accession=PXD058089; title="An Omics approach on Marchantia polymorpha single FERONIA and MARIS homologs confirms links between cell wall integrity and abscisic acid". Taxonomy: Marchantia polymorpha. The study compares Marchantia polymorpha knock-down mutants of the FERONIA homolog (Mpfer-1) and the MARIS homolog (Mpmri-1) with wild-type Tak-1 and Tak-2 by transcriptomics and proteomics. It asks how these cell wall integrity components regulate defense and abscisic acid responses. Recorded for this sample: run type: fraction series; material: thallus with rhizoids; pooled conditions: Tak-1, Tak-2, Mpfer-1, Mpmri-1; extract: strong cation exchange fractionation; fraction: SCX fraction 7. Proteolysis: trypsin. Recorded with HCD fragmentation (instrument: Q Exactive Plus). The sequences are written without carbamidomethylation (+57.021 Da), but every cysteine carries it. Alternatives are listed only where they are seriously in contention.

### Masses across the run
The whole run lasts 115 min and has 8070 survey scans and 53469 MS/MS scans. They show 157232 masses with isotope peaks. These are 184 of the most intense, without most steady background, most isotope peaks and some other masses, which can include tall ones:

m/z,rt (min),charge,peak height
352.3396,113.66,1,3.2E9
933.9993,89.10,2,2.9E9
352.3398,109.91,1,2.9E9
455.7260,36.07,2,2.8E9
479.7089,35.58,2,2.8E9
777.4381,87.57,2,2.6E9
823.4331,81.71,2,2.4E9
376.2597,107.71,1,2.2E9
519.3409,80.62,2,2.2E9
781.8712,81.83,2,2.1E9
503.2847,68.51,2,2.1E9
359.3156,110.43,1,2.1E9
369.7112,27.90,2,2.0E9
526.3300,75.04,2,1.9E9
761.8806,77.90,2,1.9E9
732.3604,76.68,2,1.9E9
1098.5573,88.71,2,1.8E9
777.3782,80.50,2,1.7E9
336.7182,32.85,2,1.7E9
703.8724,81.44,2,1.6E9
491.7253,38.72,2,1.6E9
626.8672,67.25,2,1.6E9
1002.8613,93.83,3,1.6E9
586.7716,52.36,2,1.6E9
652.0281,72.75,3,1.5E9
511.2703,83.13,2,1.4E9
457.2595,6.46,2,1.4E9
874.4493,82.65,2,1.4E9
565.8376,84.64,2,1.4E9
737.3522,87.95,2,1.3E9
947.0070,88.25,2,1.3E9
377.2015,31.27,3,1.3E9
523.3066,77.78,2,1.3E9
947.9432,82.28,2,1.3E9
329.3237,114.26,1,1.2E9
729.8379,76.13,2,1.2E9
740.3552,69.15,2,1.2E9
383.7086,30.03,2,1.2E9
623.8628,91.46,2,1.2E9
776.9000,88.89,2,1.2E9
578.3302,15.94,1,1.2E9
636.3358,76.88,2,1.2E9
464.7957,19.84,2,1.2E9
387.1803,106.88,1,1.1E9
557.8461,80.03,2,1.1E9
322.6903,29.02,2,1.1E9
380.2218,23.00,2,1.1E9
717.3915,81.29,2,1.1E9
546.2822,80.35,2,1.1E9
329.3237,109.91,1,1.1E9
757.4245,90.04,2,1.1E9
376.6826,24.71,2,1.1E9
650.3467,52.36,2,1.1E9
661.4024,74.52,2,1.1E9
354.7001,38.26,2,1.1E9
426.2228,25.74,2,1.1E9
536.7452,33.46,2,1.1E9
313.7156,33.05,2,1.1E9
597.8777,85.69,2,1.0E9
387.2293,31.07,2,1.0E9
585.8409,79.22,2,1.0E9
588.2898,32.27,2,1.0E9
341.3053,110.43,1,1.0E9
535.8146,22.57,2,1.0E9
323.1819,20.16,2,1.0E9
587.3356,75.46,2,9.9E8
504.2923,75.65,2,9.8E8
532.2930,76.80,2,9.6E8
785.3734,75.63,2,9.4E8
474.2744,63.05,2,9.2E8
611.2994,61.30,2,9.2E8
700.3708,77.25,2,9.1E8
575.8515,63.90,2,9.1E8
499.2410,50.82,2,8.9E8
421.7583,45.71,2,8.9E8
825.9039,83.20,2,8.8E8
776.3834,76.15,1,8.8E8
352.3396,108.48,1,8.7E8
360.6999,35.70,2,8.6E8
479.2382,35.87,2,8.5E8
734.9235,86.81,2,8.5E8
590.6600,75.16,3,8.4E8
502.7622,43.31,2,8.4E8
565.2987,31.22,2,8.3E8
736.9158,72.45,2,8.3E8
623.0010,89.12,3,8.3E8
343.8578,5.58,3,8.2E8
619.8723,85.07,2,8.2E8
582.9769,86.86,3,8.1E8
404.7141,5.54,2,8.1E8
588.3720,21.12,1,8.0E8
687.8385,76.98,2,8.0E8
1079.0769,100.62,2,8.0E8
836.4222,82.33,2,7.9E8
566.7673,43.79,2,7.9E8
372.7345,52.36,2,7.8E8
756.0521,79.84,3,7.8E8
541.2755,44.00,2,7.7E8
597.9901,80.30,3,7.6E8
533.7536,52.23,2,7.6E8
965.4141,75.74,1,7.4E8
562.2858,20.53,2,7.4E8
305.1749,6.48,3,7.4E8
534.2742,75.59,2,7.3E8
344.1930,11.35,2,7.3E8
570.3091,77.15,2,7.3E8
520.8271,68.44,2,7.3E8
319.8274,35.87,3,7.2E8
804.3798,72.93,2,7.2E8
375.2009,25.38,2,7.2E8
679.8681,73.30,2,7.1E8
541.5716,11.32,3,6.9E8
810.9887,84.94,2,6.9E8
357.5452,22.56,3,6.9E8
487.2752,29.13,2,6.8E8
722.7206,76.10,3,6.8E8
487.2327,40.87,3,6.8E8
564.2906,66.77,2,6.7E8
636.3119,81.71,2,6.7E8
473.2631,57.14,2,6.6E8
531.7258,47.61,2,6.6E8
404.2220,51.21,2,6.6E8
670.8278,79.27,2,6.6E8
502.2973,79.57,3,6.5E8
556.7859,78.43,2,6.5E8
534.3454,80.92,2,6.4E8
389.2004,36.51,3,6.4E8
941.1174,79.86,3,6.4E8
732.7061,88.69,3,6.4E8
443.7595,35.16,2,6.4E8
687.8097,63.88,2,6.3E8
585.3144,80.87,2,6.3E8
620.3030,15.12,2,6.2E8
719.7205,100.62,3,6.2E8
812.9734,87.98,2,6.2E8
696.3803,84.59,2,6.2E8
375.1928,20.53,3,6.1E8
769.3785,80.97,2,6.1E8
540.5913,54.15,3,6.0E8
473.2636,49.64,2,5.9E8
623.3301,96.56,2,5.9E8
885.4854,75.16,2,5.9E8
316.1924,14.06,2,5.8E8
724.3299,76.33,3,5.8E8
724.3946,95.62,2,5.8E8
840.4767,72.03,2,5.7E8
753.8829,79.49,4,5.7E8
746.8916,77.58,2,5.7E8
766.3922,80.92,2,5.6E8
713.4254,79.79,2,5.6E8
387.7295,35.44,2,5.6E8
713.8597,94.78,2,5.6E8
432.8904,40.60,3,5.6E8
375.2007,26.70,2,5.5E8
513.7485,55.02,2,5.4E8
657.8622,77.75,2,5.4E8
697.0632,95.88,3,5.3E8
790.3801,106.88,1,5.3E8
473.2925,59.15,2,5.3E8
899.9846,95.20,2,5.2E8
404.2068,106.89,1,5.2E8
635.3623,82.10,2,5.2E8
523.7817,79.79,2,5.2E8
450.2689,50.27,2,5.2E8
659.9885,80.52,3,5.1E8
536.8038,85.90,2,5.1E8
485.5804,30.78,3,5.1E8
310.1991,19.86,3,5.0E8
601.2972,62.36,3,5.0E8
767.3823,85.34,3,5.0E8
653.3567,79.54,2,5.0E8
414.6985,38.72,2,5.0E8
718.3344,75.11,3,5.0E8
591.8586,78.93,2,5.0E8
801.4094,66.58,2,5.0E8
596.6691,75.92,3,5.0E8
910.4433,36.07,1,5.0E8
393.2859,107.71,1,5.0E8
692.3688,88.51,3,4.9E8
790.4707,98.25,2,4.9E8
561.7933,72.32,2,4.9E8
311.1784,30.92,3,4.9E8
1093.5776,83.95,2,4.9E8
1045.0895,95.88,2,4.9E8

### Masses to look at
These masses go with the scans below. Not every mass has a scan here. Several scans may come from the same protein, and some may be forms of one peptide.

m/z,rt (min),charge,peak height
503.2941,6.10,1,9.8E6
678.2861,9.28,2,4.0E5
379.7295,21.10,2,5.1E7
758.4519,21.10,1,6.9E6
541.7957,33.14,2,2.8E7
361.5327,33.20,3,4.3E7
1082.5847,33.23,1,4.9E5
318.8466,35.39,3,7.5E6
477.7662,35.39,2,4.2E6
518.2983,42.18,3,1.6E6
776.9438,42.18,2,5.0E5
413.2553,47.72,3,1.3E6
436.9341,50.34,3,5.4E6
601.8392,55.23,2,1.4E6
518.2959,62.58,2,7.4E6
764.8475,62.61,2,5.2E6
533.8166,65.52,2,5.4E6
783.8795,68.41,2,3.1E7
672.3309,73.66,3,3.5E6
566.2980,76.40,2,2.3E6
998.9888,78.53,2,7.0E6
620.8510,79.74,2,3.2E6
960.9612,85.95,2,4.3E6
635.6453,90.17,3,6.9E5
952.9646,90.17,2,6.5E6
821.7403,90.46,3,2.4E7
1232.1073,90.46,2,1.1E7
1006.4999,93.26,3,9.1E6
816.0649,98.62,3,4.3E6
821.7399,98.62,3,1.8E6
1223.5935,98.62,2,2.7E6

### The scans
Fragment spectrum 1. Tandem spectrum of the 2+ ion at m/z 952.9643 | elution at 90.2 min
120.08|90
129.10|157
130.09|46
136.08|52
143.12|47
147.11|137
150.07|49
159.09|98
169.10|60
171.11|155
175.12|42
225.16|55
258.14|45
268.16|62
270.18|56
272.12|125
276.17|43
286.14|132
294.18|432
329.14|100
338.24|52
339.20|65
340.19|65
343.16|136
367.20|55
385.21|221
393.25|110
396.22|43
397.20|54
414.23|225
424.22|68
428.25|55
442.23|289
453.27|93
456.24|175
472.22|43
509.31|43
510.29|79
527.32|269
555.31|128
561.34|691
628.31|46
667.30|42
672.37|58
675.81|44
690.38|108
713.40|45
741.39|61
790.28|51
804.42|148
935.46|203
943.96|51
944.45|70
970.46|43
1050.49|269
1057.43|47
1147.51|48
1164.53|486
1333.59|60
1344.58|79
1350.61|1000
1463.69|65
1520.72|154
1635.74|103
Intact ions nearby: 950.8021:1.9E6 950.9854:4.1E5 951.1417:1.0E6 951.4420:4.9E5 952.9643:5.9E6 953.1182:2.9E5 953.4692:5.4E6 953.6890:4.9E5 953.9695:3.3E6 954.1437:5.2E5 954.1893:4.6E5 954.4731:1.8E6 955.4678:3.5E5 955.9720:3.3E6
Explained peaks: imm(F) = 120.08; y1-H2O = 129.10; y1-NH3 = 130.09; a2 = 143.12; y1 = 147.11; imm(W) = 159.09; int. PA = 169.10; b2 = 171.11; int. PAV = 268.16; b3 = 270.18; int. GVD = 272.12; y2-H2O = 276.17; int. DGI = 286.14; y2 = 294.18; int. GVDG = 329.14; b4-H2O = 367.20; b4 = 385.21; y3 = 393.25; int. EPAV = 397.20; a5 = 414.23; b5-H2O = 424.22; b5 = 442.23; int. DGIW = 472.22; a6 = 527.32; b6 = 555.31; y5 = 561.34; y11-NH3++ = 667.30; y6-H2O = 672.37; y11++ = 675.81; y6 = 690.38; a7 = 713.40; b7 = 741.39; y7 = 804.42; y8 = 935.46; parent-H2O++ = 943.96; parent-NH3++ = 944.45; b9 = 970.46; y9 = 1050.49; y10-NH3 = 1147.51; y10 = 1164.53; y11-NH3 = 1333.59; b12 = 1344.58; y11 = 1350.61; y12 = 1463.69; y13 = 1520.72; y14 = 1635.74
Match: IGVDGIWNDMNEPAVFK - 0.99

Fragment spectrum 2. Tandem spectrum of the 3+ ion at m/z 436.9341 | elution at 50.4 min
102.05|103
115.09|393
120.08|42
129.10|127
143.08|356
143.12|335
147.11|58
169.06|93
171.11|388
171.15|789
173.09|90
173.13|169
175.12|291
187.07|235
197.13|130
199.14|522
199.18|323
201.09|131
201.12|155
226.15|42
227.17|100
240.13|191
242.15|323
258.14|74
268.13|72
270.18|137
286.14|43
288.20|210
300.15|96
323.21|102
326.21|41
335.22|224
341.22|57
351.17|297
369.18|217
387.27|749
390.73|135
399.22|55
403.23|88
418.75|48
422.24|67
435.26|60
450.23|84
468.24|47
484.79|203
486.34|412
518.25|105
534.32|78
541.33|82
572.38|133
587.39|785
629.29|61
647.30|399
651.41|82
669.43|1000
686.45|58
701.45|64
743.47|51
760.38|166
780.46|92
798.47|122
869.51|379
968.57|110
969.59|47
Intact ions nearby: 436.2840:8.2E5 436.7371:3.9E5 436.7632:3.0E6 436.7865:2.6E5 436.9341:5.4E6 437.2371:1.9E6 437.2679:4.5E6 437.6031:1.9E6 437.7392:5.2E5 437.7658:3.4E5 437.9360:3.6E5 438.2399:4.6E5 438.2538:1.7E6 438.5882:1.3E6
Explained peaks: imm(E) = 102.05; a2 = 115.09; y1-H2O = 129.10; b2 = 143.08; y1 = 147.11; b3 = 242.15; int. AVV = 270.18; int. VAE = 300.15; b4-H2O = 323.21; y6-H2O++ = 326.21; y6++ = 335.22; b4 = 341.22; y7-H2O++ = 390.73; int. VVAE = 399.22; y8++ = 435.26; y9++ = 484.79; y10++ = 534.32; y5 = 572.38; y6-H2O = 651.41; y6 = 669.43; y7-H2O = 780.46; y7 = 798.47; y8 = 869.51; y9 = 968.57
Match: AAVVVAEPPKLSK - 0.99

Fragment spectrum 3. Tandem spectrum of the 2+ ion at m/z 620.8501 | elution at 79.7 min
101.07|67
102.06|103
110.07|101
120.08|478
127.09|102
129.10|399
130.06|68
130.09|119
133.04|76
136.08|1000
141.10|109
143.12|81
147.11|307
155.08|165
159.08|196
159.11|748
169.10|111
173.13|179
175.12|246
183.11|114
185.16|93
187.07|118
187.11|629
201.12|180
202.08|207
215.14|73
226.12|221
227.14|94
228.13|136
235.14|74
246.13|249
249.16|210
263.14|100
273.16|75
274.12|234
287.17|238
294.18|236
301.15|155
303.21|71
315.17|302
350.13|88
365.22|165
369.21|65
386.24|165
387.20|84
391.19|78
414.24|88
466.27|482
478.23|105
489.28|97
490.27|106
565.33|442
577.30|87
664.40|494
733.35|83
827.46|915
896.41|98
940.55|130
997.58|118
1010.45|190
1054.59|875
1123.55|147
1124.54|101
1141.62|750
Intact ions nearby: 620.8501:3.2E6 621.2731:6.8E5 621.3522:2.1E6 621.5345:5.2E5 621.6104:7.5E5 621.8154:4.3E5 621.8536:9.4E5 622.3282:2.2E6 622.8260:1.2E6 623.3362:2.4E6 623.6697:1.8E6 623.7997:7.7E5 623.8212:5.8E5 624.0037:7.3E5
Explained peaks: imm(F) = 120.08; y1-H2O = 129.10; y1-NH3 = 130.09; imm(Y) = 136.08; y1 = 147.11; a2 = 159.11; b2-H2O = 169.10; int. VT-CO = 173.13; int. VT-H2O = 183.11; b2 = 187.11; int. VT = 201.12; int. SGG = 202.08; b3-H2O = 226.12; int. GGL = 228.13; int. YV-CO = 235.14; int. YV = 263.14; a4 = 273.16; y2 = 294.18; b4 = 301.15; int. SGGL = 315.17; y3 = 365.22; a5 = 386.24; b5 = 414.24; y4 = 466.27; y5 = 565.33; b6 = 577.30; y6 = 664.40; y7 = 827.46; y8 = 940.55; y9 = 997.58; y10 = 1054.59; y11 = 1141.62
Match: VSGGLYVVTAFK - 0.99

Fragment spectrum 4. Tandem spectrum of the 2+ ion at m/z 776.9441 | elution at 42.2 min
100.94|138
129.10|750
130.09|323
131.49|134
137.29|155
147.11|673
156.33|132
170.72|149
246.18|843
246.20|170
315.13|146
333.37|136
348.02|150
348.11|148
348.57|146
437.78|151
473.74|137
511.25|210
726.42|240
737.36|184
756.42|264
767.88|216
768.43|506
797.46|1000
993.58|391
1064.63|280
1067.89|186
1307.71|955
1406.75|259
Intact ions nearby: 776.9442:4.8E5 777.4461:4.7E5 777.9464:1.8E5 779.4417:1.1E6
Explained peaks: y1-H2O = 129.10; y1-NH3 = 130.09; y1 = 147.11; y2 = 246.18; int. AQD = 315.13; int. PVAQD = 511.25; b6 = 726.42; y7 = 756.42; parent-NH3++ = 768.43; b7 = 797.46; b9 = 993.58; b10 = 1064.63; b12 = 1307.71; b13 = 1406.75
Match: RLQTQVAPVAQDVK - 0.90

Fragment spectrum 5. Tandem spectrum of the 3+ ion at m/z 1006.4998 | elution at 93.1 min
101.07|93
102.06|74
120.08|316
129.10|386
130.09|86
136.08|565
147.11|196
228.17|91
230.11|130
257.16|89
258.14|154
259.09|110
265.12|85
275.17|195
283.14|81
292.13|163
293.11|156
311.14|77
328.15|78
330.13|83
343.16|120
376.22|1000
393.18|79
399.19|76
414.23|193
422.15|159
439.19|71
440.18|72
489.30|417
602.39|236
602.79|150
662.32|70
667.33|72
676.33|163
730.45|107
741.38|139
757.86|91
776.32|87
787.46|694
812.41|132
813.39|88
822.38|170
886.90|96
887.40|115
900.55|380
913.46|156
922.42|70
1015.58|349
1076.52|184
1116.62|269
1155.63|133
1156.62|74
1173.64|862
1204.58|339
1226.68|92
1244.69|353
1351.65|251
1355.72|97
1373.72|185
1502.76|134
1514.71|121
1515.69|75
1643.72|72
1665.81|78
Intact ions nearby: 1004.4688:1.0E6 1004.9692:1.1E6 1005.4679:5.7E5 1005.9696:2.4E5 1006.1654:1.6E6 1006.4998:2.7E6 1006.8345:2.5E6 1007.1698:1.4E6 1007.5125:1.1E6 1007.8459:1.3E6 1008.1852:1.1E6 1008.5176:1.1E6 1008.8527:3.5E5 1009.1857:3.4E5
Explained peaks: imm(Q) = 101.07; imm(E) = 102.06; imm(F) = 120.08; y1-H2O = 129.10; y1-NH3 = 130.09; imm(Y) = 136.08; y1 = 147.11; b2 = 228.17; int. TQ = 230.11; y2-H2O = 257.16; y2-NH3 = 258.14; int. EE = 259.09; int. TY = 265.12; y2 = 275.17; int. FY-CO = 283.14; int. YQ = 292.13; int. YE = 293.11; int. FY = 311.14; int. EPT = 328.15; int. EEA = 330.13; y3 = 376.22; int. TYQ = 393.18; int. PTEA = 399.19; b4 = 414.23; int. YEE = 422.15; int. YQF = 439.19; int. FYE = 440.18; y4 = 489.30; y5 = 602.39; b11++ = 602.79; b12-H2O++ = 667.33; b12++ = 676.33; y6 = 730.45; b7 = 741.38; b13++ = 757.86; y7 = 787.46; b8 = 812.41; b14++ = 822.38; b15++ = 886.90; b15++ isotope = 887.40; y8 = 900.55; b9 = 913.46; b16++ = 922.42; y9 = 1015.58; b10 = 1076.52; y10 = 1116.62; y11-H2O = 1155.63; y11-NH3 = 1156.62; y11 = 1173.64; b11 = 1204.58; y12-H2O = 1226.68; y12 = 1244.69; b12 = 1351.65; y13-H2O = 1355.72; y13 = 1373.72; y14 = 1502.76; b13 = 1514.71
Match: VKGEPTEATYQFYEEAGTDLGQLLTQK selected as M+1 - 0.99

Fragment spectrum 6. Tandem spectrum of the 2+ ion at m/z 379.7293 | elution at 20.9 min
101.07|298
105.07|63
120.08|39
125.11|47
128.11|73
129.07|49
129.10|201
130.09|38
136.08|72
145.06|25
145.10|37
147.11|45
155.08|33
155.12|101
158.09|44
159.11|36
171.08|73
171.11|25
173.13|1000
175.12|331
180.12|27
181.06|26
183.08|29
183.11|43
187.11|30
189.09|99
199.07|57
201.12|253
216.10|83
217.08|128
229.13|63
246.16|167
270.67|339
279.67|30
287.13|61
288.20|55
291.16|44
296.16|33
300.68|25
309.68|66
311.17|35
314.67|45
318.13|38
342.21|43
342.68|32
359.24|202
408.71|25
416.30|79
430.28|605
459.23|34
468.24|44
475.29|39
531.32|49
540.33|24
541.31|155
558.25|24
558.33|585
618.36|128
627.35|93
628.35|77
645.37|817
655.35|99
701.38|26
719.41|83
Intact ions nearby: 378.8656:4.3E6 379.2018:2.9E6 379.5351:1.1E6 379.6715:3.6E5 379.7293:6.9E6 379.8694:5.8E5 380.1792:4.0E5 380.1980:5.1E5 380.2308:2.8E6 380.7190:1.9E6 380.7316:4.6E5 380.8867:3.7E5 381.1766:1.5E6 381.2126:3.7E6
Explained peaks: imm(Q) = 101.07; y1-NH3 = 158.09; a2 = 173.13; y1 = 175.12; b2-H2O = 183.11; b2 = 201.12; int. SQ = 216.10; y2-NH3 = 229.13; y2 = 246.16; y5++ = 279.67; int. SQA = 287.13; b3-H2O = 311.17; y6-NH3++ = 314.67; y3-NH3 = 342.21; y3 = 359.24; y4 = 430.28; y5-NH3 = 541.31; y5 = 558.33; y6-H2O = 627.35; y6-NH3 = 628.35; y6 = 645.37
Match: LSQALAR - 0.99

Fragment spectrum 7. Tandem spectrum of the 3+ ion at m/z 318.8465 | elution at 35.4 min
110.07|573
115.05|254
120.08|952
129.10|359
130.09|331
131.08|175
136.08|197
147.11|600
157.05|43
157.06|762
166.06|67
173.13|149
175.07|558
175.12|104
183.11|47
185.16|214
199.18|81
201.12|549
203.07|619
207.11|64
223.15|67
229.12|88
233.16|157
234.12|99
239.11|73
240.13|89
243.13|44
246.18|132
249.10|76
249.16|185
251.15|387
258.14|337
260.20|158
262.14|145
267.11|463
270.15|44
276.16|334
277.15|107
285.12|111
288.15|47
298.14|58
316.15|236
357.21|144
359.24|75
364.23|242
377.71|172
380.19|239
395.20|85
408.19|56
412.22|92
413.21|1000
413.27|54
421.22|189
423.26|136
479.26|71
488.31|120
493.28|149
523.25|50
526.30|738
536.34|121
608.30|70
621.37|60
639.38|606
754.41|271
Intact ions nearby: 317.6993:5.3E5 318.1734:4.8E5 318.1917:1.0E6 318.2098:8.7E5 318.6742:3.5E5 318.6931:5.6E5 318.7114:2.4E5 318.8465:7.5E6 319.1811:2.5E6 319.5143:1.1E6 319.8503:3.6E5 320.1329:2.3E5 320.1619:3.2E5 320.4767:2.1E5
Explained peaks: imm(H) = 110.07; y1-H2O = 129.10; y1-NH3 = 130.09; y1 = 147.11; a2 = 173.13; int. SD-CO = 175.07; b2-H2O = 183.11; b2 = 201.12; int. SD = 203.07; y3++ = 207.11; int. LH-CO = 223.15; int. DL = 229.12; int. HE-CO = 239.11; int. HE-H2O = 249.10; int. LH = 251.15; y2-H2O = 258.14; int. HE = 267.11; y2 = 276.16; a3 = 288.15; b3-H2O = 298.14; b3 = 316.15; int. LLH = 364.23; y6++ = 377.71; int. LHE = 380.19; y3-H2O = 395.20; y7-H2O++ = 412.22; y3 = 413.21; y7++ = 421.22; int. DLLH = 479.26; int. LLHE = 493.28; y4 = 526.30; y5-H2O = 621.37; y5 = 639.38; y6 = 754.41
Match: LSDLLHEK - 0.99

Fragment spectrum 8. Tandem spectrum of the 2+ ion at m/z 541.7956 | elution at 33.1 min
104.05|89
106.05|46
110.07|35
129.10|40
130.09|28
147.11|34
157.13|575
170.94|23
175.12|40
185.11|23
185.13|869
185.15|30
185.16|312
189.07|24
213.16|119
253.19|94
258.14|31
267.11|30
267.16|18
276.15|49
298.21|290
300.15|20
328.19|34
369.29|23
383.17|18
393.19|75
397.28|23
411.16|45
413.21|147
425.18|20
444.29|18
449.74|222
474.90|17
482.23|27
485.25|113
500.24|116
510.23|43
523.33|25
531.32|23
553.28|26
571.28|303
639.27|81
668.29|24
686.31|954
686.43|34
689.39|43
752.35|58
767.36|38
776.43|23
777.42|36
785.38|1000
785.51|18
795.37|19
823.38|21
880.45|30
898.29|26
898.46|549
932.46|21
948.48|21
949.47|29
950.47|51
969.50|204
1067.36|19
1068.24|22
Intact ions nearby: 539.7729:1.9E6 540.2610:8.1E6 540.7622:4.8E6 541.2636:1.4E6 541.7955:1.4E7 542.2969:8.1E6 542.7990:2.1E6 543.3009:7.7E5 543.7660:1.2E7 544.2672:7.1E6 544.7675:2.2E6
Explained peaks: imm(H) = 110.07; y1-H2O = 129.10; y1-NH3 = 130.09; y1 = 147.11; a2 = 157.13; b2 = 185.13; int. IV-CO = 185.16; int. IV = 213.16; y2-H2O = 258.14; int. HE = 267.11; y2 = 276.15; b3 = 298.21; a4 = 369.29; y7++ = 393.19; b4 = 397.28; int. DASH = 411.16; y3 = 413.21; int. ASHE = 425.18; y8++ = 449.74; y4-H2O = 482.23; y9++ = 485.25; y4 = 500.24; y5-H2O = 553.28; y5 = 571.28; y6 = 686.31; y7-H2O = 767.36; y7 = 785.38; y8-H2O = 880.45; y8 = 898.46; y9 = 969.50
Match: LAIVDASHEK - 0.99
Apparently also in the isolation window: MGDSGTSGVLR/2 at m/z 540.26, with y1 = 175.12; b2 = 189.07; y4 = 444.29; y5 = 531.32; y7 = 689.39; y8 = 776.43; y10 = 948.48

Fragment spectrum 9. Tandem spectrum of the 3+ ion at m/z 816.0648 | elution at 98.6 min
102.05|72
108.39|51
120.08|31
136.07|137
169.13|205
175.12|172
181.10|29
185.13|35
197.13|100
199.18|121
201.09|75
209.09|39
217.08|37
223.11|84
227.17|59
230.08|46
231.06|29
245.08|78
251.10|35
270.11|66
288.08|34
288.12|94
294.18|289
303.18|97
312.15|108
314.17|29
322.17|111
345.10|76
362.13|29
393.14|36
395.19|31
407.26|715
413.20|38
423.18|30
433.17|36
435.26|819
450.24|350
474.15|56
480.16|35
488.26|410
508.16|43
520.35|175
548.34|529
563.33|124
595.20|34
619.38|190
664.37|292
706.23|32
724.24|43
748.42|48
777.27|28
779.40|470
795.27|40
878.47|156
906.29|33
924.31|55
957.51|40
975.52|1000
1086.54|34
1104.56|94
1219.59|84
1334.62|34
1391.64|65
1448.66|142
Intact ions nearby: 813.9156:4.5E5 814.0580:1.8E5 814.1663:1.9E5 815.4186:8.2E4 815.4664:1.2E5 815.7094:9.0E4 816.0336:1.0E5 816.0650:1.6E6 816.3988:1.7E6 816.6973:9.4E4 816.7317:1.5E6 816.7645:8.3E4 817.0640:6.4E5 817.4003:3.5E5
Explained peaks: imm(E) = 102.05; imm(F) = 120.08; imm(Y) = 136.07; int. PV-CO = 169.13; y1 = 175.12; a2 = 181.10; int. IA = 185.13; int. PV = 197.13; int. LL-CO = 199.18; int. AE = 201.09; b2 = 209.09; int. ES = 217.08; int. SY-CO = 223.11; int. LL = 227.17; int. GGD = 230.08; int. DD = 231.06; int. DE = 245.08; int. SY = 251.10; int. AES-H2O = 270.11; int. GDD = 288.08; int. AES = 288.12; a3 = 294.18; y2 = 303.18; int. PVD = 312.15; int. IAE = 314.17; b3 = 322.17; int. GGDD = 345.10; int. YGGD = 393.14; a4 = 407.26; int. PVDT = 413.20; b4 = 435.26; y3 = 450.24; y8++ = 488.26; a5 = 520.35; b5 = 548.34; y4 = 563.33; b6 = 619.38; y5 = 664.37; b7 = 748.42; y6 = 779.40; y7 = 878.47; y8-H2O = 957.51; y8 = 975.52; y9-H2O = 1086.54; y9 = 1104.56; y10 = 1219.59; y11 = 1334.62; y12 = 1391.64; y13 = 1448.66
Match: [Gln->pyro-Glu]-QPLLIAESYGGDDEPVDTIFQR - 0.99

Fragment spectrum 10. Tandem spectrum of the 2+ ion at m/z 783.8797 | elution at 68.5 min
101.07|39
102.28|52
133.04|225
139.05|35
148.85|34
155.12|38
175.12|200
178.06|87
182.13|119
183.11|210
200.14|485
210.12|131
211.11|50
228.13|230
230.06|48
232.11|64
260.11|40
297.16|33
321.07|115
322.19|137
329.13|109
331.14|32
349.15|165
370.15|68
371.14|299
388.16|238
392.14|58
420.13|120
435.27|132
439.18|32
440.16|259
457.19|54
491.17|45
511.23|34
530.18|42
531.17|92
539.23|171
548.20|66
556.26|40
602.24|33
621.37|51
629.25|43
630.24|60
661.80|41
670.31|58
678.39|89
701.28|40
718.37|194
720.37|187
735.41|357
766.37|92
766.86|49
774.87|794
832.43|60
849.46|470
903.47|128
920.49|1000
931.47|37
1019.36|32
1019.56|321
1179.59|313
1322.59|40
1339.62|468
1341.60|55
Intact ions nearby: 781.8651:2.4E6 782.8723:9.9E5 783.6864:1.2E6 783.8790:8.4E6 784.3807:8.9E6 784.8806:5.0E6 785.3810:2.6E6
Explained peaks: a1 = 101.07; imm(C(cam)) = 133.04; y1 = 175.12; a2 = 200.14; b2-H2O = 210.12; b2-NH3 = 211.11; b2 = 228.13; int. VC-CO = 232.11; int. VC = 260.11; int. CC = 321.07; y2 = 322.19; int. CVA = 331.14; b3-H2O = 370.15; b3-NH3 = 371.14; b3 = 388.16; int. VCC = 420.13; y3 = 435.27; int. CCVA = 491.17; b4-H2O = 530.18; b4-NH3 = 531.17; b4 = 548.20; y5 = 621.37; b5-H2O = 629.25; b5-NH3 = 630.24; y12-NH3++ = 661.80; y12++ = 670.31; y6 = 678.39; b6-NH3 = 701.28; y7 = 735.41; parent-H2O++ = 774.87; y8-NH3 = 832.43; y8 = 849.46; y9-NH3 = 903.47; y9 = 920.49; y10 = 1019.56; y11 = 1179.59; y12-NH3 = 1322.59; y12 = 1339.62
Match: QVCCVANGGSVLFR - 0.99

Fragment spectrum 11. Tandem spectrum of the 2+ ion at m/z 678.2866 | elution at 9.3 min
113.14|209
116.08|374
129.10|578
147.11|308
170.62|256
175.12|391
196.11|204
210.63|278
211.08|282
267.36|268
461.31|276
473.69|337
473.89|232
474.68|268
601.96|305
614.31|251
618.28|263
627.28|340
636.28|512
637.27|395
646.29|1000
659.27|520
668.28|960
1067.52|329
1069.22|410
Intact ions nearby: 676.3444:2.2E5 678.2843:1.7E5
Explained peaks: none
Match: no confident match

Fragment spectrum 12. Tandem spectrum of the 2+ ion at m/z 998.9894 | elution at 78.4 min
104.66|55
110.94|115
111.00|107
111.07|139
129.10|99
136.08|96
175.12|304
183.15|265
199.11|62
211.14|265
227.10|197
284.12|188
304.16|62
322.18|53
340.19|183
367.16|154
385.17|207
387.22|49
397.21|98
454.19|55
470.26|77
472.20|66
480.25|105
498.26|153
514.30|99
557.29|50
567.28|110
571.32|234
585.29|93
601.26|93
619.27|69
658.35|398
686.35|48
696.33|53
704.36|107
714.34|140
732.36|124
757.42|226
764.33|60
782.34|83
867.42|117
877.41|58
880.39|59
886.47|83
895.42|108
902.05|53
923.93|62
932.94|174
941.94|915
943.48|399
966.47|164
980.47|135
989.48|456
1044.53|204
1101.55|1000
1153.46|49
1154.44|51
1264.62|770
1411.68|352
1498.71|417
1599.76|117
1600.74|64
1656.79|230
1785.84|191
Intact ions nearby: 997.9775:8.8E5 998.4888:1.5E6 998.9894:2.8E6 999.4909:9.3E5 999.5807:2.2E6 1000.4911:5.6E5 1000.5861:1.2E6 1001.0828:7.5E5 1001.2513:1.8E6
Explained peaks: imm(Y) = 136.08; y1 = 175.12; a2 = 183.15; int. PE-CO = 199.11; b2 = 211.14; int. PE = 227.10; int. PEG = 284.12; y2 = 304.16; b3-H2O = 322.18; b3 = 340.19; int. PEGT = 385.17; b4 = 397.21; a5 = 470.26; int. PEGTS = 472.20; b5-H2O = 480.25; b5 = 498.26; y4 = 514.30; a6 = 557.29; b6-H2O = 567.28; y5 = 571.32; b6 = 585.29; int. PEGTSF = 619.27; y6 = 658.35; a7 = 704.36; b7-H2O = 714.34; b7 = 732.36; y7 = 757.42; a8 = 867.42; b8-H2O = 877.41; y8 = 886.47; b8 = 895.42; y18-H2O++ = 932.94; y18++ = 941.94; y9 = 943.48; parent-H2O++ = 989.48; y10 = 1044.53; y11 = 1101.55; y12 = 1264.62; y13 = 1411.68; y14 = 1498.71; y15 = 1599.76; y16 = 1656.79; y17 = 1785.84
Match: LPEGTSFYGTGEVSGPLER selected as M+1 - 0.99

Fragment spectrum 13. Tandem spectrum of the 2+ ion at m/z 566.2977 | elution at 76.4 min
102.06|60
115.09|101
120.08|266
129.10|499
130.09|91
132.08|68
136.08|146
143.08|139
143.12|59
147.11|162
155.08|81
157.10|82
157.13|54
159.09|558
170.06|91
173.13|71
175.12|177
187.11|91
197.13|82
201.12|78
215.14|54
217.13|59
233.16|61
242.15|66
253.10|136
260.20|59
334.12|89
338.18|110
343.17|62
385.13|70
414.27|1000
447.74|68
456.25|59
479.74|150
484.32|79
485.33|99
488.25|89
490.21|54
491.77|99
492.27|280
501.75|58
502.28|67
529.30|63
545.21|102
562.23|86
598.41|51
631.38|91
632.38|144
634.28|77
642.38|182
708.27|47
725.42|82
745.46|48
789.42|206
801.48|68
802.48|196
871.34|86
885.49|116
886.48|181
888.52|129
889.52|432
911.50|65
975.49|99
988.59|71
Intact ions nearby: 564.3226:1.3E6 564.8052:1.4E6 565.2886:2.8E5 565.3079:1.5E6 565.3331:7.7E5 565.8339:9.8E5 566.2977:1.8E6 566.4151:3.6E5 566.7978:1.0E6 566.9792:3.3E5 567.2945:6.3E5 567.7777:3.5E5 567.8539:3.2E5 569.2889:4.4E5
Explained peaks: a2 = 129.10; y1-NH3 = 130.09; y1 = 147.11; b2 = 157.10; imm(W) = 159.09; y2 = 260.20; b3 = 343.17; y4 = 414.27; y8-CH4SO++ = 456.25; y8-NH3++ = 479.74; y8++ = 488.25; b4 = 490.21; y5 = 529.30; int. WM[Oxidation]LD = 562.23; y6 = 642.38; y7-CH4SO = 725.42; y7 = 789.42; y8-CH4SO = 911.50; y8 = 975.49
Match: GVWM[Oxidation]LDPGIK - 0.99

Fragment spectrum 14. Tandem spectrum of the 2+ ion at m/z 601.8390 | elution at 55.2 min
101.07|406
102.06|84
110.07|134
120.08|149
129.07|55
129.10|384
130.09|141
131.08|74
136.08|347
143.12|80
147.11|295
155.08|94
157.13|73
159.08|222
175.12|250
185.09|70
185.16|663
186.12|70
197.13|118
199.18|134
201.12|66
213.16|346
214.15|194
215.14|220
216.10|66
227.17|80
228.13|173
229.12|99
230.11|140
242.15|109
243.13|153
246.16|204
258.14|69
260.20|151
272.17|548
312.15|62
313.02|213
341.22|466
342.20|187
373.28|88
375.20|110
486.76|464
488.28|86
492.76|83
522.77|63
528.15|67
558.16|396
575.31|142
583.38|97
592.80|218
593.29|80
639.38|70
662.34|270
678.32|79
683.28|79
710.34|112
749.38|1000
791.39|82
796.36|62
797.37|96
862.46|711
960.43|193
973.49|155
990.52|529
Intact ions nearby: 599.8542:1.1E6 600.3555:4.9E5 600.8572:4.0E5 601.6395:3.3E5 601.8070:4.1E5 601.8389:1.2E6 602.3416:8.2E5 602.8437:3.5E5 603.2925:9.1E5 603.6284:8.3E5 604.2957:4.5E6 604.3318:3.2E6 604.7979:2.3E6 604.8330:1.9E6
Explained peaks: imm(Q) = 101.07; imm(E) = 102.06; y1 = 175.12; a2 = 185.16; int. IS = 201.12; b2 = 213.16; int. QI-CO = 214.15; int. IE-CO = 215.14; int. VQ = 228.13; int. QI = 242.15; int. IE = 243.13; y2 = 246.16; b3 = 341.22; y3 = 375.20; y9-H2O++ = 486.76; y4 = 488.28; y5 = 575.31; y6 = 662.34; y7 = 749.38; y8 = 862.46; y9-NH3 = 973.49; y9 = 990.52
Match: IVQISSSIEAR - 0.99

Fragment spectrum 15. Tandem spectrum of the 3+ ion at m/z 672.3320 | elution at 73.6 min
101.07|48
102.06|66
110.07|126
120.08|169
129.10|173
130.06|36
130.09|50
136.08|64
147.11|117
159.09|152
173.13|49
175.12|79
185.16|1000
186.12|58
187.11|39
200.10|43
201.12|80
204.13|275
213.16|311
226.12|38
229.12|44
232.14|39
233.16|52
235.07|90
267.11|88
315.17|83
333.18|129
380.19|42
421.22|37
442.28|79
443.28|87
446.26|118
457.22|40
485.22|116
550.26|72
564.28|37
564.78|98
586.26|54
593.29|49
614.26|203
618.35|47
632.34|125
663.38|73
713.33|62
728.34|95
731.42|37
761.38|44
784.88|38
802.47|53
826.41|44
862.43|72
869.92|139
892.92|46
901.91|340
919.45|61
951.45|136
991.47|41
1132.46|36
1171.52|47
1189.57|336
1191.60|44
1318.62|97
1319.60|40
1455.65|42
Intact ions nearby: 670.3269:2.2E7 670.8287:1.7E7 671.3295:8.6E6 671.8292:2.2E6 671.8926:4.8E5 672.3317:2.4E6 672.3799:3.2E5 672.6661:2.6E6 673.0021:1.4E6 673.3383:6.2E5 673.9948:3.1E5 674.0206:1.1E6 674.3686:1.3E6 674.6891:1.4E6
Explained peaks: imm(E) = 102.06; imm(H) = 110.07; y1-H2O = 129.10; y1-NH3 = 130.09; y1 = 147.11; imm(W) = 159.09; a2 = 185.16; y2-H2O = 186.12; y2-NH3 = 187.11; y2 = 204.13; b2 = 213.16; int. SM[Oxidation] = 235.07; int. HE = 267.11; y3-H2O = 315.17; y3 = 333.18; int. IHE = 380.19; y4 = 446.26; int. SM[Oxidation]IH = 485.22; y5 = 632.34; y12++ = 728.34; y6 = 761.38; y13++ = 784.88; b7 = 826.41; y7 = 862.43; y15-CH4SO++ = 869.92; y15-H2O++ = 892.92; y15++ = 901.91; y16-CH4SO++ = 919.45; y16++ = 951.45; y8 = 991.47; y10 = 1189.57; y11 = 1318.62
Match: IVSM[Oxidation]IHEPTETEWLEGK - 0.99

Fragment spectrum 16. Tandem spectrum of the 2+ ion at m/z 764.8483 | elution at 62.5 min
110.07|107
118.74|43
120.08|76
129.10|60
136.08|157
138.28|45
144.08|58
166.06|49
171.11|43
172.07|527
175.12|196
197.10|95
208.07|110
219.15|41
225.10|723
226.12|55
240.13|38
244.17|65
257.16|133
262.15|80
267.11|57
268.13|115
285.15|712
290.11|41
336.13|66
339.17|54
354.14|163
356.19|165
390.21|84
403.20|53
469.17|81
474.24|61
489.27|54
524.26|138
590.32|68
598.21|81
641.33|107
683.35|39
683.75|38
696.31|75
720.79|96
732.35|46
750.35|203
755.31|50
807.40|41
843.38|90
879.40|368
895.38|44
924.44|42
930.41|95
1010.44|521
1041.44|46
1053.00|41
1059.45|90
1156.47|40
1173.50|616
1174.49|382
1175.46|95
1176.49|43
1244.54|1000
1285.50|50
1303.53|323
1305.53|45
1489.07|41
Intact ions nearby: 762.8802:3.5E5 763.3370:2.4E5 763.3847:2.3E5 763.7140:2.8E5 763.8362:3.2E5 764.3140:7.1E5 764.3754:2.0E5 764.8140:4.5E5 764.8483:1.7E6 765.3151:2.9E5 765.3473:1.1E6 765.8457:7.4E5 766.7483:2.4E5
Explained peaks: imm(Y) = 136.08; a2 = 144.08; int. GI = 171.11; b2 = 172.07; y1 = 175.12; a3 = 257.16; y2 = 262.15; b3-NH3 = 268.13; b3 = 285.15; b4-NH3 = 339.17; b4 = 356.19; y3 = 390.21; y4 = 489.27; y5 = 590.32; y6 = 750.35; y7 = 879.40; y8 = 1010.44; y9-NH3 = 1156.47; y9 = 1173.50; y10 = 1244.54
Match: NGIAYMECTVQSR - 0.99
Apparently also in the isolation window: SHEDESFGDFAMR/2 at m/z 764.31, with b2 = 225.10; b3 = 354.14; b4 = 469.17; y4 = 524.26; b5 = 598.21; y6 = 696.31; y7 = 843.38; y8 = 930.41; y9 = 1059.45; y11 = 1303.53

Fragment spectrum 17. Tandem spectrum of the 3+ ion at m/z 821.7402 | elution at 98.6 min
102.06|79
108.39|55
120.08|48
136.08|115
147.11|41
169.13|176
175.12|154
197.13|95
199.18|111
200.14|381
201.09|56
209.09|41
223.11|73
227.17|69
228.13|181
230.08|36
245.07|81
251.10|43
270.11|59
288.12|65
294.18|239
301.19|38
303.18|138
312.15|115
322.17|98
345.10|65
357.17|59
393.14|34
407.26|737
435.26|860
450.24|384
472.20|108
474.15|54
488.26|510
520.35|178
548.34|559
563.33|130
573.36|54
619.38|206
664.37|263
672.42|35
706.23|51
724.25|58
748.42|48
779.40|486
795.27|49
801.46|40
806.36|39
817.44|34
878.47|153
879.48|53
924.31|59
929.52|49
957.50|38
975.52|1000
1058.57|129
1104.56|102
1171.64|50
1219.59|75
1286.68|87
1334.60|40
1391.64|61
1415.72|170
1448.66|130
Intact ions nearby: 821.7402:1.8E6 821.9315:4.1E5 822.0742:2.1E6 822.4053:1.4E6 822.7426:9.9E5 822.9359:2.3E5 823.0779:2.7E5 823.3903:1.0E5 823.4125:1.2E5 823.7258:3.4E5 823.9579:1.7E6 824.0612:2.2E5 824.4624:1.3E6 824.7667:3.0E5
Compared with scan 9, the neutral mass is about 17.03 Da heavier. Recurring here: that scan's y7, y8, y8++, y9, y10, y11, y12 and y13.
Explained peaks: imm(E) = 102.06; imm(F) = 120.08; imm(Y) = 136.08; int. PV-CO = 169.13; y1 = 175.12; int. PV = 197.13; int. LL-CO = 199.18; int. AE = 201.09; b2-NH3 = 209.09; int. SY-CO = 223.11; int. LL = 227.17; int. GGD = 230.08; int. DE = 245.07; int. SY = 251.10; int. AES-H2O = 270.11; int. AES = 288.12; y2 = 303.18; int. PVD = 312.15; b3-NH3 = 322.17; int. GGDD = 345.10; int. YGGD = 393.14; b4-NH3 = 435.26; y3 = 450.24; y8++ = 488.26; b5-NH3 = 548.34; y4 = 563.33; b6-NH3 = 619.38; y5 = 664.37; b7-NH3 = 748.42; y6 = 779.40; y14++ = 806.36; y7 = 878.47; y8 = 975.52; y9 = 1104.56; y10 = 1219.59; y11 = 1334.60; y12 = 1391.64; y13 = 1448.66
Match: QPLLIAESYGGDDEPVDTIFQR - 0.99

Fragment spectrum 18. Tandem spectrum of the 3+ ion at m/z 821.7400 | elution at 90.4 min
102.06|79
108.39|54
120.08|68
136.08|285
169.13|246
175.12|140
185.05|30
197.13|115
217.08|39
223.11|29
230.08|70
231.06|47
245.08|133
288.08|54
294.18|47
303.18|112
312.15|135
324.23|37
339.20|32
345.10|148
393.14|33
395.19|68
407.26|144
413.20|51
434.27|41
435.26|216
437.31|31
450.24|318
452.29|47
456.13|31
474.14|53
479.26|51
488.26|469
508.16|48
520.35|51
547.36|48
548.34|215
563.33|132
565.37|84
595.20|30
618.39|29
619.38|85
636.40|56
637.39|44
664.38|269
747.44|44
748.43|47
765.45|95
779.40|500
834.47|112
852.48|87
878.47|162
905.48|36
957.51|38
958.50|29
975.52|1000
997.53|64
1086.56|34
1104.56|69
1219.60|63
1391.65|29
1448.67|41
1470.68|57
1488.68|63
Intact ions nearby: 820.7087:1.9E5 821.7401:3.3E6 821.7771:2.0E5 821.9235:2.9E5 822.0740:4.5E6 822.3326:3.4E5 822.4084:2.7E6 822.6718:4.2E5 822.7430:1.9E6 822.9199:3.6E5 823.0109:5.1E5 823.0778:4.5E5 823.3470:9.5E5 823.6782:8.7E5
The same precursor as scan 17, but 8 min earlier. Shared peaks include that scan's y6, y7, y8, y8++, y9, y10, y12 and y13.
Explained peaks: imm(E) = 102.06; imm(F) = 120.08; imm(Y) = 136.08; int. PV-CO = 169.13; y1 = 175.12; int. PV = 197.13; int. ES = 217.08; int. GGD = 230.08; int. DD = 231.06; int. DE = 245.08; int. GDD = 288.08; y2 = 303.18; int. PVD = 312.15; int. PLL = 324.23; b3 = 339.20; int. GGDD = 345.10; int. YGGD = 393.14; int. PVDT = 413.20; b4-H2O = 434.27; b4-NH3 = 435.26; int. PLLI = 437.31; y3 = 450.24; b4 = 452.29; y8-H2O++ = 479.26; y8++ = 488.26; b5-H2O = 547.36; b5-NH3 = 548.34; y4 = 563.33; b5 = 565.37; b6-H2O = 618.39; b6-NH3 = 619.38; b6 = 636.40; int. PLLIAE = 637.39; y5 = 664.38; b7-H2O = 747.44; b7-NH3 = 748.43; b7 = 765.45; y6 = 779.40; b8-H2O = 834.47; b8 = 852.48; y7 = 878.47; y8-H2O = 957.51; y8-NH3 = 958.50; y8 = 975.52; b9-H2O = 997.53; y9-H2O = 1086.56; y9 = 1104.56; y10 = 1219.60; y12 = 1391.65; y13 = 1448.67; b14-H2O = 1470.68; b14 = 1488.68
Match: QPLLIAESYGGDDEPVDTIFQR - 0.99

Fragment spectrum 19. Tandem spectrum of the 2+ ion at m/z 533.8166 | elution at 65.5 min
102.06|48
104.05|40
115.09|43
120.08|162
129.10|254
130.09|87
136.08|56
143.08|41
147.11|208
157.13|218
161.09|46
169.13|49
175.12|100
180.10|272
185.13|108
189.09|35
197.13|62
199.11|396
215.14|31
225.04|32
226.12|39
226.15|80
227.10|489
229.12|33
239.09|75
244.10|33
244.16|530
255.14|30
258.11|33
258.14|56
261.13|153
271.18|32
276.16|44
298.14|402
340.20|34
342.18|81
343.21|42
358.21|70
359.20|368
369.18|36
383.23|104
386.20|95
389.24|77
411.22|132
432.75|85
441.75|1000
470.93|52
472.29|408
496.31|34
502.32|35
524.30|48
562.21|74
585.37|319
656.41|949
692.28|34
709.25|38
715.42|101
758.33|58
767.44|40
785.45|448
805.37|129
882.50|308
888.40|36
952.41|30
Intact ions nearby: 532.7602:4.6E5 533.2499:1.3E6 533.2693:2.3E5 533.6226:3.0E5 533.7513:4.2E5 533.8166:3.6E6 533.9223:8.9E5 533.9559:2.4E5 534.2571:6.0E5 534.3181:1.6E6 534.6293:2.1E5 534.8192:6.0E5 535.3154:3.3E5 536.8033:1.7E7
Explained peaks: imm(E) = 102.06; a2 = 157.13; y1 = 175.12; b2 = 185.13; int. PE-CO = 199.11; int. PE = 227.10; int. APE = 298.14; y3-NH3 = 342.18; y3 = 359.20; int. APEA = 369.18; a4 = 383.23; b4 = 411.22; y8-H2O++ = 432.75; y8++ = 441.75; y4 = 472.29; int. PEAIL = 524.30; y5 = 585.37; y6 = 656.41; y7-H2O = 767.44; y7 = 785.45; y8 = 882.50
Match: LAPEAILPSR - 0.99

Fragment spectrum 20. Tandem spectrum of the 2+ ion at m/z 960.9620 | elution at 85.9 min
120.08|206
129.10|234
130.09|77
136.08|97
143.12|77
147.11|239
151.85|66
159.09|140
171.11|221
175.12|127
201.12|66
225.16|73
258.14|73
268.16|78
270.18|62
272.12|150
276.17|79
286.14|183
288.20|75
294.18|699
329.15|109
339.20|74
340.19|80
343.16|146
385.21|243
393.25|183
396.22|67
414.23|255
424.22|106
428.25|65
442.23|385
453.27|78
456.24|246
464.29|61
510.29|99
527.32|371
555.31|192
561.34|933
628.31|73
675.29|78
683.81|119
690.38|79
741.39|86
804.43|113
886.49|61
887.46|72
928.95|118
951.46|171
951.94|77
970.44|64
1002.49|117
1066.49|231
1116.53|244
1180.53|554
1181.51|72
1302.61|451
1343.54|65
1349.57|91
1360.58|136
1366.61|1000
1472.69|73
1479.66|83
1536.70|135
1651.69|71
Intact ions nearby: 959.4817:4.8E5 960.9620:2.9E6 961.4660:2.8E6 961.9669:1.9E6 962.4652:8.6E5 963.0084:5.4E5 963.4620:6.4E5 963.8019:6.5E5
Relative to scan 1, this peptide measures about 16.00 Da heavier. Recurring here: scan 1's b6, b7, y1, y2, y3, y5, y6 and y7. Moved by the same mass: scan 1's b12 to 1360.58, y8 to 951.46, y9 to 1066.49, y10 to 1180.53, y11 to 1366.61.
Explained peaks: imm(F) = 120.08; y1-H2O = 129.10; y1-NH3 = 130.09; a2 = 143.12; y1 = 147.11; imm(W) = 159.09; b2 = 171.11; int. PAV = 268.16; b3 = 270.18; int. GVD = 272.12; y2-H2O = 276.17; int. DGI = 286.14; y2 = 294.18; int. GVDG = 329.15; b4 = 385.21; y3 = 393.25; a5 = 414.23; b5-H2O = 424.22; b5 = 442.23; y4 = 464.29; a6 = 527.32; b6 = 555.31; y5 = 561.34; y11-NH3++ = 675.29; y11++ = 683.81; y6 = 690.38; b7 = 741.39; y7 = 804.43; y8-CH4SO = 887.46; y8 = 951.46; y9-CH4SO = 1002.49; y9 = 1066.49; y10-CH4SO = 1116.53; y10 = 1180.53; y11-CH4SO = 1302.61; b12-NH3 = 1343.54; y11-NH3 = 1349.57; b12 = 1360.58; y11 = 1366.61
Match: IGVDGIWNDM[Oxidation]NEPAVFK - 0.99

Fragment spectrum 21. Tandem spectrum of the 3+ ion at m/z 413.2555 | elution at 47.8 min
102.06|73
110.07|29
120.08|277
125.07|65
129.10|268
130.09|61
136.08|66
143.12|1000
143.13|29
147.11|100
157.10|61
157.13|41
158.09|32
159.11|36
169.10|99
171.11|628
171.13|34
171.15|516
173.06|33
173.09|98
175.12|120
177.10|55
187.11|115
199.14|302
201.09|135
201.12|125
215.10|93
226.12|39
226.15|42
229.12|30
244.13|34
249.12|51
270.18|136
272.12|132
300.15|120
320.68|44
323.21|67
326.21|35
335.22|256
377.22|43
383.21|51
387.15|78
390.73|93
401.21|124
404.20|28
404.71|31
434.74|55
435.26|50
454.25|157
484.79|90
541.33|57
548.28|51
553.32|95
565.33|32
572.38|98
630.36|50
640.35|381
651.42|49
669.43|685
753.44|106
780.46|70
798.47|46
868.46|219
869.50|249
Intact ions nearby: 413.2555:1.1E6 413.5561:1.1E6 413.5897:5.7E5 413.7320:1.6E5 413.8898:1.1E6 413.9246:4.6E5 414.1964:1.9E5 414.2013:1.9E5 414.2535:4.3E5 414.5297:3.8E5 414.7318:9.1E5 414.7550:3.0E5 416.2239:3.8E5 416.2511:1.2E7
Relative to scan 2, this peptide measures about 71.04 Da lighter. Shared peaks include scan 2's y1, y5, y6, y6++, y7, y8, y8++ and y9++. Moved by the same mass: that scan's b3 to 171.11 (b2 here), b4 to 270.18 (b3 here).
Explained peaks: imm(E) = 102.06; y1-H2O = 129.10; y1-NH3 = 130.09; a2 = 143.12; y1 = 147.11; b2 = 171.11; int. VV-CO = 171.15; int. AE-CO = 173.09; int. VV = 199.14; int. AE = 201.09; int. LS = 201.12; int. PK = 226.15; b3 = 270.18; int. VAE = 300.15; int. PPK = 323.21; y6-H2O++ = 326.21; y6++ = 335.22; y7-H2O++ = 390.73; y8++ = 435.26; y9++ = 484.79; y5 = 572.38; y6-H2O = 651.42; y6 = 669.43; y7-H2O = 780.46; y7 = 798.47; y8 = 869.50
Match: AVVVAEPPKLSK - 0.99

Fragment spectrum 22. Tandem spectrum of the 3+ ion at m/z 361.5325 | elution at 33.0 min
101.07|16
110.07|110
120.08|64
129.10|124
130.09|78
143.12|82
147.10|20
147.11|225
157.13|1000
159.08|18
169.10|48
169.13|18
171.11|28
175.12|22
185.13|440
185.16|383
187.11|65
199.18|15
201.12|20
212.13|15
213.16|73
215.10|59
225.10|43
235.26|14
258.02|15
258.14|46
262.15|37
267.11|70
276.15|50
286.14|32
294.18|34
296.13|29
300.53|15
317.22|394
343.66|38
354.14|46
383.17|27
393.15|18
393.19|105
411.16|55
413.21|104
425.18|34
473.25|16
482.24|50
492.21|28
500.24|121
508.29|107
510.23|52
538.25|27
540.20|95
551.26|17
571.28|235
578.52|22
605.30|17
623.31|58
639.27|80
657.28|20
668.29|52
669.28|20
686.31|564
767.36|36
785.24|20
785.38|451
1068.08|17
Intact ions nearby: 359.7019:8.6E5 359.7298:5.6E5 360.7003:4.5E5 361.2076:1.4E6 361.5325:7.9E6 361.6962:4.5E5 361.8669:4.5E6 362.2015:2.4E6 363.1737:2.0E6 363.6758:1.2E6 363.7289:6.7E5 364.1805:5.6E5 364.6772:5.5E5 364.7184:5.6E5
Same neutral mass as scan 8, at another charge and at about the same time. Recurring here: scan 8's y1, y2, y3, y4, y5, y6, y7 and y7++.
Explained peaks: imm(H) = 110.07; y1-H2O = 129.10; y1-NH3 = 130.09; y1 = 147.11; a2 = 157.13; int. AS = 159.08; b2 = 185.13; int. IV-CO = 185.16; int. VD-CO = 187.11; int. IV = 213.16; int. VD = 215.10; int. SH = 225.10; y2-H2O = 258.14; int. HE = 267.11; y2 = 276.15; y5++ = 286.14; int. ASH = 296.13; y6++ = 343.66; int. SHE = 354.14; y7++ = 393.19; int. DASH = 411.16; y3 = 413.21; int. ASHE = 425.18; y4-H2O = 482.24; y4 = 500.24; y5 = 571.28; y6-H2O = 668.29; y6-NH3 = 669.28; y6 = 686.31; y7-H2O = 767.36; y7 = 785.38
Match: LAIVDASHEK - 0.99

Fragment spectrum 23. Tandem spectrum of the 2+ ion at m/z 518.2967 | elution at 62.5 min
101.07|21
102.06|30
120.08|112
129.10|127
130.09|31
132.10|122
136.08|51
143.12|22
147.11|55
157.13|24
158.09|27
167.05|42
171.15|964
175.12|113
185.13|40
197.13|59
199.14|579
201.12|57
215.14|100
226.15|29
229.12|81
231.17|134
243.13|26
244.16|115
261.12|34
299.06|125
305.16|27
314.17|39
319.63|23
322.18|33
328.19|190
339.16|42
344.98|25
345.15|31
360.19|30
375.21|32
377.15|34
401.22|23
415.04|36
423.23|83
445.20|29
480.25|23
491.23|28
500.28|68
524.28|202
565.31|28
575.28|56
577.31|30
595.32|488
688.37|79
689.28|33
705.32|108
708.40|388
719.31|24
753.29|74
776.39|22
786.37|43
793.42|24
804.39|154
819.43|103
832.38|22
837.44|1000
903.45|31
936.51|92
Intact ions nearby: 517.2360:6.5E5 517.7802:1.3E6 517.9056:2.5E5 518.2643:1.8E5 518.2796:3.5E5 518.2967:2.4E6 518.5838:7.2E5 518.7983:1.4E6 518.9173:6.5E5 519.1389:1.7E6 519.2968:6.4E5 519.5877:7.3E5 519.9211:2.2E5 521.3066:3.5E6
Explained peaks: imm(E) = 102.06; imm(F) = 120.08; int. IA-CO = 157.13; y1-NH3 = 158.09; a2 = 171.15; y1 = 175.12; int. IA = 185.13; b2 = 199.14; int. VE-CO = 201.12; int. EI-CO = 215.14; int. VE = 229.12; int. EI = 243.13; y2-NH3 = 305.16; int. EIA = 314.17; y2 = 322.18; b3 = 328.19; y3 = 423.23; y4 = 524.28; y5-H2O = 577.31; y5 = 595.32; y6 = 708.40; y7-H2O = 819.43; y7 = 837.44; y8 = 936.51
Match: VVEIATTFR - 0.99

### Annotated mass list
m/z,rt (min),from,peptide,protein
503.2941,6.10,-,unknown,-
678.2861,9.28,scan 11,unknown,-
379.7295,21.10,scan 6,LSQALAR,Flavodoxin-like domain-containing protein (A0A176WRJ6)
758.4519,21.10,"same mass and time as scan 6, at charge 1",LSQALAR,Flavodoxin-like domain-containing protein (A0A176WRJ6)
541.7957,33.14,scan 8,LAIVDASHEK,Flavodoxin-like domain-containing protein (A0A176WRJ6)
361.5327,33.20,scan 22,LAIVDASHEK,Flavodoxin-like domain-containing protein (A0A176WRJ6)
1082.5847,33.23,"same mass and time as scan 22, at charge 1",LAIVDASHEK,Flavodoxin-like domain-containing protein (A0A176WRJ6)
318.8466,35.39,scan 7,LSDLLHEK,Glycoside hydrolase family 31 N-terminal domain-containing protein (A0AAF6BR72)
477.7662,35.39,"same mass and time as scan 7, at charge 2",LSDLLHEK,Glycoside hydrolase family 31 N-terminal domain-containing protein (A0AAF6BR72)
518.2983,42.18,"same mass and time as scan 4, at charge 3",RLQTQVAPVAQDVK,Flavodoxin-like domain-containing protein (A0A176WRJ6)
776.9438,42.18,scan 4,RLQTQVAPVAQDVK,Flavodoxin-like domain-containing protein (A0A176WRJ6)
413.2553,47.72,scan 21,AVVVAEPPKLSK,Flavodoxin-like domain-containing protein (A0A176WRJ6)
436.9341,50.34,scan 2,AAVVVAEPPKLSK,Flavodoxin-like domain-containing protein (A0A176WRJ6)
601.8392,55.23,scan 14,IVQISSSIEAR,Glycoside hydrolase family 31 N-terminal domain-containing protein (A0AAF6BR72)
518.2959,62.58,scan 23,VVEIATTFR,Glycoside hydrolase family 31 N-terminal domain-containing protein (A0AAF6BR72)
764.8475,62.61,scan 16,NGIAYMECTVQSR,Flavodoxin-like domain-containing protein (A0A176WRJ6)
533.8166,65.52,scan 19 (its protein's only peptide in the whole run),LAPEAILPSR,Deoxyuridine 5'-triphosphate nucleotidohydrolase (A0A176WQN6) (rests on one peptide)
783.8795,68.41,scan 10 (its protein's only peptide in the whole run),QVCCVANGGSVLFR,Uncharacterized protein (A0A176VTT4) (rests on one peptide)
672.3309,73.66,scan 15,IVSM[Oxidation]IHEPTETEWLEGK,Glycoside hydrolase family 31 N-terminal domain-containing protein (A0AAF6BR72)
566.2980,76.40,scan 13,GVWM[Oxidation]LDPGIK,Glycoside hydrolase family 31 N-terminal domain-containing protein (A0AAF6BR72)
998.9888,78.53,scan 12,LPEGTSFYGTGEVSGPLER selected as M+1,Glycoside hydrolase family 31 N-terminal domain-containing protein (A0AAF6BR72)
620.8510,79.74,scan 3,VSGGLYVVTAFK,Flavodoxin-like domain-containing protein (A0A176WRJ6)
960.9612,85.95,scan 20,IGVDGIWNDM[Oxidation]NEPAVFK,Glycoside hydrolase family 31 N-terminal domain-containing protein (A0AAF6BR72)
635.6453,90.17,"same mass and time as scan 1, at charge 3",IGVDGIWNDMNEPAVFK,Glycoside hydrolase family 31 N-terminal domain-containing protein (A0AAF6BR72)
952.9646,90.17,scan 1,IGVDGIWNDMNEPAVFK,Glycoside hydrolase family 31 N-terminal domain-containing protein (A0AAF6BR72)
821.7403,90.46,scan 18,QPLLIAESYGGDDEPVDTIFQR,Flavodoxin-like domain-containing protein (A0A176WRJ6)
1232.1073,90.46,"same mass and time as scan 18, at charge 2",QPLLIAESYGGDDEPVDTIFQR,Flavodoxin-like domain-containing protein (A0A176WRJ6)
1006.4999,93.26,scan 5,VKGEPTEATYQFYEEAGTDLGQLLTQK selected as M+1,Flavodoxin-like domain-containing protein (A0A176WRJ6)
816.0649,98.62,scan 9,[Gln->pyro-Glu]-QPLLIAESYGGDDEPVDTIFQR,Flavodoxin-like domain-containing protein (A0A176WRJ6)
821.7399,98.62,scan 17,QPLLIAESYGGDDEPVDTIFQR,Flavodoxin-like domain-containing protein (A0A176WRJ6)
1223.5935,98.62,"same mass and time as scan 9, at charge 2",[Gln->pyro-Glu]-QPLLIAESYGGDDEPVDTIFQR,Flavodoxin-like domain-containing protein (A0A176WRJ6)

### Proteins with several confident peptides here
- Scans 1, 7, 12, 13, 14, 15, 20 and 23: 7 peptides of Glycoside hydrolase family 31 N-terminal domain-containing protein (Mp_6g12330, A0AAF6BR72). These scans cover residues 179-197, 312-320, 355-362, 366-375, 434-450, 883-899 and 962-972 of its 1102 residues.
- Scans 2, 3, 4, 5, 6, 8, 9, 16, 17, 18, 21 and 22: 9 peptides of Flavodoxin-like domain-containing protein (AXG93_4461s1430, A0A176WRJ6). These scans cover residues 79-91, 100-113, 147-156, 368-374, 433-454, 469-495, 516-527 and 614-626 of its 662 residues.